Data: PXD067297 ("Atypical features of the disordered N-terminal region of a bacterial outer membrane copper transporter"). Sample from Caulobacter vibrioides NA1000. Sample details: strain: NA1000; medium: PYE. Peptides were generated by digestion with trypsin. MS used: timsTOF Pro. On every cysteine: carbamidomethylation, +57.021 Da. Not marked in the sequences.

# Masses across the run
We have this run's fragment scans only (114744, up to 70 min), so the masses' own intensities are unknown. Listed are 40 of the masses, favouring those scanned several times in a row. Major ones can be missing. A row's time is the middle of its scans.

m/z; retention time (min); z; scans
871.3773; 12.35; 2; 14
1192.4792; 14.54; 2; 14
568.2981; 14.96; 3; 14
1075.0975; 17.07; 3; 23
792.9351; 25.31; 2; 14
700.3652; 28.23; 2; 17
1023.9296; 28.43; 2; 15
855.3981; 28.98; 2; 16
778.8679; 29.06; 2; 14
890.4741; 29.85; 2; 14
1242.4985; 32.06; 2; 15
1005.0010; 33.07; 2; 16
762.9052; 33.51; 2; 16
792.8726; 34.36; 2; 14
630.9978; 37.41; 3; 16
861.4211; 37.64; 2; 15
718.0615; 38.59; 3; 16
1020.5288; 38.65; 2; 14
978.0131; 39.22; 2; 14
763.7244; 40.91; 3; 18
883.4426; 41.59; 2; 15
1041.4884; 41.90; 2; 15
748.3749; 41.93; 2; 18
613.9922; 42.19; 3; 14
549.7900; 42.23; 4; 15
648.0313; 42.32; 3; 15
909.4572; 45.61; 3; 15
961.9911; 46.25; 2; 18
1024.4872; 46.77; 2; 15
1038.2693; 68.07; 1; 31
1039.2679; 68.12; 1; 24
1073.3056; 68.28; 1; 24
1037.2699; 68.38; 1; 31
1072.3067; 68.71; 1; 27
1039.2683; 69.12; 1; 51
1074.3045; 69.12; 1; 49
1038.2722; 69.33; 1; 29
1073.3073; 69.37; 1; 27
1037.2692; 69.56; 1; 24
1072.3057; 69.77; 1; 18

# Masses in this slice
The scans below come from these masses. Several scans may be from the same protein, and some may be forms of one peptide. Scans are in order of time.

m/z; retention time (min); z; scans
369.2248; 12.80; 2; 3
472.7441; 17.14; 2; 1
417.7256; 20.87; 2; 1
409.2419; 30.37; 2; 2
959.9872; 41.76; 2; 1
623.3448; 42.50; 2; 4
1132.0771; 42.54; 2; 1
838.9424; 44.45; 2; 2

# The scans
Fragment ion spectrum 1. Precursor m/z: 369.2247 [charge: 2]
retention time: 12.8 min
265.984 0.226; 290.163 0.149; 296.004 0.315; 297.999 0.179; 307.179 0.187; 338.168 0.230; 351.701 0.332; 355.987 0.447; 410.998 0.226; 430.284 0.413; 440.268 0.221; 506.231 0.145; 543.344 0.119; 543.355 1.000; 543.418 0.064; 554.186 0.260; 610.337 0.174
Peaks accounted for: b3-H2O 290.163, y4 430.284, y5 543.355
Top candidate: GHLAIAR
Confidence in the match: possible, 50%

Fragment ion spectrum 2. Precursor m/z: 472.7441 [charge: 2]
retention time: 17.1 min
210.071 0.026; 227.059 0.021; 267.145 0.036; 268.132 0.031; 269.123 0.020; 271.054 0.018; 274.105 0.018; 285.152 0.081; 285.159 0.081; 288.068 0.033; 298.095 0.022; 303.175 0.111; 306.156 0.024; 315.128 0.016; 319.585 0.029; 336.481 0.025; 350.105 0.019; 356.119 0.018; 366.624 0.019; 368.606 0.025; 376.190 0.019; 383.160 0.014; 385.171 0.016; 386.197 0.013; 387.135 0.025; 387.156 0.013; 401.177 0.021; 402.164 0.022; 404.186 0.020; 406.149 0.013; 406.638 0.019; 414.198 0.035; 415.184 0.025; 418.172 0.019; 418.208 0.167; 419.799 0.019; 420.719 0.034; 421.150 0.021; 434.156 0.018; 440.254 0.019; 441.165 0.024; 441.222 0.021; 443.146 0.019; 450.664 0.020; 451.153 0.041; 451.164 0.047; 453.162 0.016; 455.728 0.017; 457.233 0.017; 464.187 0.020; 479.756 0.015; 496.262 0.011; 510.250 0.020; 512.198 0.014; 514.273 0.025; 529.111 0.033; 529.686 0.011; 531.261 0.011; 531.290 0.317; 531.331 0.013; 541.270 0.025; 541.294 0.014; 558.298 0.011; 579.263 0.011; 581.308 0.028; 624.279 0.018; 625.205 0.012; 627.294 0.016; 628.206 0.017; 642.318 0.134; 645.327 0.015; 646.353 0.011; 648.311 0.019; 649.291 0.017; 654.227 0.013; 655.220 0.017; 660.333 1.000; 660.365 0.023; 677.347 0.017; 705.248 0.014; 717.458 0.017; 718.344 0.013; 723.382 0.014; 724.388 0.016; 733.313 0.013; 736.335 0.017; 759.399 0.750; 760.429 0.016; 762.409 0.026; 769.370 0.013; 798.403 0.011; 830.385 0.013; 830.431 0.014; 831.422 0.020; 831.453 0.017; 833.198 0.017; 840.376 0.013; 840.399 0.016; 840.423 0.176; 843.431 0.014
Peaks accounted for: b3-H2O 267.145, b3-NH3 268.132, b3 285.159, y3 303.175, y4-NH3 401.177, b4 414.198, ELDG internal 415.184, y4 418.208, VELD internal 457.233, b5-NH3 510.250, y5 531.290, b6 642.318, y6 660.333, y7 759.399, y8 830.431
Top candidate: NAVELDGAR
Confidence in the match: confident, 99%

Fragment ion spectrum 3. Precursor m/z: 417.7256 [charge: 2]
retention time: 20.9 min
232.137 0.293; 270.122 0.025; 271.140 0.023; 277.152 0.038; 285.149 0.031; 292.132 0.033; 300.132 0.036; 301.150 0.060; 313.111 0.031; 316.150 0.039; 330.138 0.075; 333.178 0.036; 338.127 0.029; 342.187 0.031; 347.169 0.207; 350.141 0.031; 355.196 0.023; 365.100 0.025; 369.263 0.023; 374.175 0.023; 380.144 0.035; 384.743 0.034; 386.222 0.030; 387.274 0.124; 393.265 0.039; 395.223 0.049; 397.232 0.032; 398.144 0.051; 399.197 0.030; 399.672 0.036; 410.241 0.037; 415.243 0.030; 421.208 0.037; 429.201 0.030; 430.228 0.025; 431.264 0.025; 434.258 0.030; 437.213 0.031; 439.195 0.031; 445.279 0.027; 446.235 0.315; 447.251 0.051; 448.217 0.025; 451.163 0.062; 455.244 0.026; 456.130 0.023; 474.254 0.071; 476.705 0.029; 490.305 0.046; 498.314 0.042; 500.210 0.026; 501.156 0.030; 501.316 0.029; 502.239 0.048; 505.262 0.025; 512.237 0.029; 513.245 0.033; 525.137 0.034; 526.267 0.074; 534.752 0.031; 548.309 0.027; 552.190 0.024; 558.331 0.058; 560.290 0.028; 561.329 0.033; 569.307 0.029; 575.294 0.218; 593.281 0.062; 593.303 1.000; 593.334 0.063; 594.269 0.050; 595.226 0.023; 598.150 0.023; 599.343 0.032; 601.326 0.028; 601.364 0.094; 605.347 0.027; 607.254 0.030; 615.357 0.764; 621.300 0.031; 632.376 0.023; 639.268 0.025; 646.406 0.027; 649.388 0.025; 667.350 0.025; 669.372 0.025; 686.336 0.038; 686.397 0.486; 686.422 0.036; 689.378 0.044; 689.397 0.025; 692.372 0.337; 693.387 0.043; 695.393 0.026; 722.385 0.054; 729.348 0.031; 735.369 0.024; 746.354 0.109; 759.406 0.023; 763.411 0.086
Peaks accounted for: y2 232.137, y3-NH3 330.138, y3 347.169, y4 446.235, y5-H2O 575.294, y5 593.303, y6 692.372, y7 763.411
Top candidate: AAVFVDGR
Confidence in the match: confident, 99%

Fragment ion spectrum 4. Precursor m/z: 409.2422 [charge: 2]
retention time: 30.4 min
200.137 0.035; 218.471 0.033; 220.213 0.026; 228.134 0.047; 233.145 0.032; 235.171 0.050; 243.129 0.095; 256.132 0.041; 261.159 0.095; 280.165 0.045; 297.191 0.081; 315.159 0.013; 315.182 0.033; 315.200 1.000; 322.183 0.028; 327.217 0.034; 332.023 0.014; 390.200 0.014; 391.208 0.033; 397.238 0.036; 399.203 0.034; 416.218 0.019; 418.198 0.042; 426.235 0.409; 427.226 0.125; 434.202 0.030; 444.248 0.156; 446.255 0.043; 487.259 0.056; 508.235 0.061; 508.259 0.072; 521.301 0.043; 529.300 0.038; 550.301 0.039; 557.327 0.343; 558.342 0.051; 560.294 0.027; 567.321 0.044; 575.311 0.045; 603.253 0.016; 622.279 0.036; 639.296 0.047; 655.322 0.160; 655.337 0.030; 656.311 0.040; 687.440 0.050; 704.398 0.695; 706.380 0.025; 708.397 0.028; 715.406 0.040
Peaks accounted for: y2-H2O 200.137, b2 261.159, y3-H2O 297.191, y3 315.200, FLE internal 390.200, y4-H2O 426.235, y4 444.248, y5 557.327, y6 704.398
Top candidate: LFLEPAK
Confidence in the match: confident, 98%

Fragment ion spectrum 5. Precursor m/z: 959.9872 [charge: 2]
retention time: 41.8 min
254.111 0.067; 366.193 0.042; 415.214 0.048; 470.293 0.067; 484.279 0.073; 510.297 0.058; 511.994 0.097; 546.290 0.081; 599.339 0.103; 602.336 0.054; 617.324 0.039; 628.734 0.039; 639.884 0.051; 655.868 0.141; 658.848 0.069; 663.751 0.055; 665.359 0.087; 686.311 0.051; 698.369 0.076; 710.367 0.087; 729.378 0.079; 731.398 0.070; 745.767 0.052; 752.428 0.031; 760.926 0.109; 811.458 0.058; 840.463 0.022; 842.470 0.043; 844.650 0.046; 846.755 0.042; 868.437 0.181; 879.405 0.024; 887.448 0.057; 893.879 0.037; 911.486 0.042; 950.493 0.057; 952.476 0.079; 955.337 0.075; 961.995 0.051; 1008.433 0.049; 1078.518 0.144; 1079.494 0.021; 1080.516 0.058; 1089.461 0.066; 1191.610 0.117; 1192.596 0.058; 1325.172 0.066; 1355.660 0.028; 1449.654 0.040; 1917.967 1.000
Peaks accounted for: y3-NH3 366.193, b5 470.293, b6 599.339, y5 617.324, b7-H2O 710.367, y7 879.405, y9 1078.518, y10 1191.610, b13-H2O 1355.660, y12 1449.654
Top candidate: ALLTAEEIAQFDAYHAR
Confidence in the match: probable, 90%

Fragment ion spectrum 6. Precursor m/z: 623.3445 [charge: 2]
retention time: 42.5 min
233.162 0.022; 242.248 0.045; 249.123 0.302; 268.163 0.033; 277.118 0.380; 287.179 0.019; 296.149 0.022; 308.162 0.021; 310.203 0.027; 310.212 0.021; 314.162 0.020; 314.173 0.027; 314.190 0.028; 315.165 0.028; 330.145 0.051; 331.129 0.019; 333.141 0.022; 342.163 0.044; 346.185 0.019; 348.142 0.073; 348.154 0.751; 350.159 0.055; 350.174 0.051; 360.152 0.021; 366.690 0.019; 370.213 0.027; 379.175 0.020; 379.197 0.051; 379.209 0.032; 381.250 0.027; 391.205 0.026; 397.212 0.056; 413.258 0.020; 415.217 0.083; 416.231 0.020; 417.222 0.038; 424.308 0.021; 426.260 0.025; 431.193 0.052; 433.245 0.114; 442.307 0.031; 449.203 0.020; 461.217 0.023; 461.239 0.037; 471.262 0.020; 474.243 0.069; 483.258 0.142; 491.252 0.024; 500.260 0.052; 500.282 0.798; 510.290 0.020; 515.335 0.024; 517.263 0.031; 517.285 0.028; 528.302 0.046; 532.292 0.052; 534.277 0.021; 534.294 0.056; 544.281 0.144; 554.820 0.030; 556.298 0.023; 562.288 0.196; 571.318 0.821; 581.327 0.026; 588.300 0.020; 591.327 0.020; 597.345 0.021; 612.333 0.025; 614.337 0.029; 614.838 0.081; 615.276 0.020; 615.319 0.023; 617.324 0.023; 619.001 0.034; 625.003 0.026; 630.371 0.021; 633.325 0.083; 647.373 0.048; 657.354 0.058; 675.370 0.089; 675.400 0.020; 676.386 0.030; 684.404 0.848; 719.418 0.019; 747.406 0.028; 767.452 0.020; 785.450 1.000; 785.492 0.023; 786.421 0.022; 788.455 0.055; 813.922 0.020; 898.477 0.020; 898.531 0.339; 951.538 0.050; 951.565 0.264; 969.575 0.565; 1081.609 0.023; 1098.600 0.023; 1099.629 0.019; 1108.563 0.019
Peaks accounted for: a2 249.123, b2 277.118, EAL internal 314.173, b3-H2O 330.145, b3 348.154, EALT internal 415.217, a4 433.245, b4 461.239, y4-NH3 483.258, y4 500.282, a5 534.294, b5-H2O 544.281, b5 562.288, y5 571.318, prec-H2O 2+ 614.337, prec-NH3 2+ 614.838, a6 647.373, b6-H2O 657.354, b6 675.370, y6 684.404, y7 785.450, y8 898.531, y9-H2O 951.565, y9 969.575
Top candidate: FEALTLAPIDR
Confidence in the match: confident, 99%

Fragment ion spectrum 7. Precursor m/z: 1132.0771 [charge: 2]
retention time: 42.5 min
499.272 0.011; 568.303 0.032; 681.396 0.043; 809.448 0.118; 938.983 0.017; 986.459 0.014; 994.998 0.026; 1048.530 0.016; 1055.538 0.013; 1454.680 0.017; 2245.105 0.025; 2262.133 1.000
Peaks accounted for: b6 568.303, b7 681.396, b8 809.448, y13 1454.680
Top candidate: APNTIALQPGMIVSNEPGYYK
Confidence in the match: possible, 60%

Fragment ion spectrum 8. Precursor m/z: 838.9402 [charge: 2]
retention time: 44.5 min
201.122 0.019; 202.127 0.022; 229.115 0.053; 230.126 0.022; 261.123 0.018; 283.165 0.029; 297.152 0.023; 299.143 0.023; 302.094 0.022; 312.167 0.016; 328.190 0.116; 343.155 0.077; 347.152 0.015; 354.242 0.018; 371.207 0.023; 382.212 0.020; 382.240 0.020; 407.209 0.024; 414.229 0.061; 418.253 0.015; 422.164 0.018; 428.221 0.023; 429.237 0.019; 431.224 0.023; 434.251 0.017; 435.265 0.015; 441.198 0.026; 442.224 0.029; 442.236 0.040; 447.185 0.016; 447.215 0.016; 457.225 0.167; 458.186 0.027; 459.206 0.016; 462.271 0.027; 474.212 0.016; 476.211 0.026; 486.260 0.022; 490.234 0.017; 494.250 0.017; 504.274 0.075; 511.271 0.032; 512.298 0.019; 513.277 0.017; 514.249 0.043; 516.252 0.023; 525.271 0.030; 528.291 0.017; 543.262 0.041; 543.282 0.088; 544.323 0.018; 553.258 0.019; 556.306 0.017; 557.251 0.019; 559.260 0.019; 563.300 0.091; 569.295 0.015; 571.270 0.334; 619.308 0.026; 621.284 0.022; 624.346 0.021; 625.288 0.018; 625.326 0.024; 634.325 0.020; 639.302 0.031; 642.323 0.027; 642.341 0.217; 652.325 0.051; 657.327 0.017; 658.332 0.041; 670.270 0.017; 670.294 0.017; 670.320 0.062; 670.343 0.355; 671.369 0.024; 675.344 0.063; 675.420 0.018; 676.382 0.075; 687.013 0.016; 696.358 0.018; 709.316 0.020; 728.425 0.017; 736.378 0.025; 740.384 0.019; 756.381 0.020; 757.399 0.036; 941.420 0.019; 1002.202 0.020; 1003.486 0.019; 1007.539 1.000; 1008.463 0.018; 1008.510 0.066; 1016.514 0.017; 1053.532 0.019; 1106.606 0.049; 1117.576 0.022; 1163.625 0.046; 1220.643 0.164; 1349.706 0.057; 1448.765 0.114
Peaks accounted for: a2 201.122, b2 229.115, b3 328.190, VPAY internal 431.224, b4 457.225, y9 2+ 504.274, b5 514.249, b6-H2O 553.258, y5 563.300, b6 571.270, a7 642.341, b7-H2O 652.325, b7 670.343, y13 2+ 675.344, y6 676.382, y9 1007.539, y10 1106.606, y11 1163.625, y12 1220.643, y13 1349.706, y14 1448.765
Top candidate: DLVEGGVPAYLETVSK
Confidence in the match: confident, 99%

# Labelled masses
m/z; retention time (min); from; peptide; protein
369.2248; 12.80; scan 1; GHLAIAR (only a guess); Xaa-pro aminopeptidase (A0A0H3C8H0), if the peptide is right
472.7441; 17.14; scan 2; NAVELDGAR; Xaa-pro aminopeptidase (A0A0H3C8H0)
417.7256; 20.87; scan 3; AAVFVDGR; Xaa-pro aminopeptidase (A0A0H3C8H0)
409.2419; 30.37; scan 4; LFLEPAK; Xaa-pro aminopeptidase (A0A0H3C8H0)
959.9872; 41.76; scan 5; ALLTAEEIAQFDAYHAR; Xaa-pro aminopeptidase (A0A0H3C8H0)
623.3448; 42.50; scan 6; FEALTLAPIDR; Xaa-pro aminopeptidase (A0A0H3C8H0)
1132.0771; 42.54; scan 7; APNTIALQPGMIVSNEPGYYK (uncertain); Xaa-pro aminopeptidase (A0A0H3C8H0), if the peptide is right
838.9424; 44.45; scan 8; DLVEGGVPAYLETVSK; Xaa-pro aminopeptidase (A0A0H3C8H0)

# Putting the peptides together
- Scans 2, 3, 4, 5, 6 and 8: 6 peptides of Xaa-pro aminopeptidase (CCNA_01593, A0A0H3C8H0). These scans cover residues 73-80, 98-113, 237-243, 313-321, 547-557 and 563-579 of its 603 residues. Scans 1 and 7 may belong here too.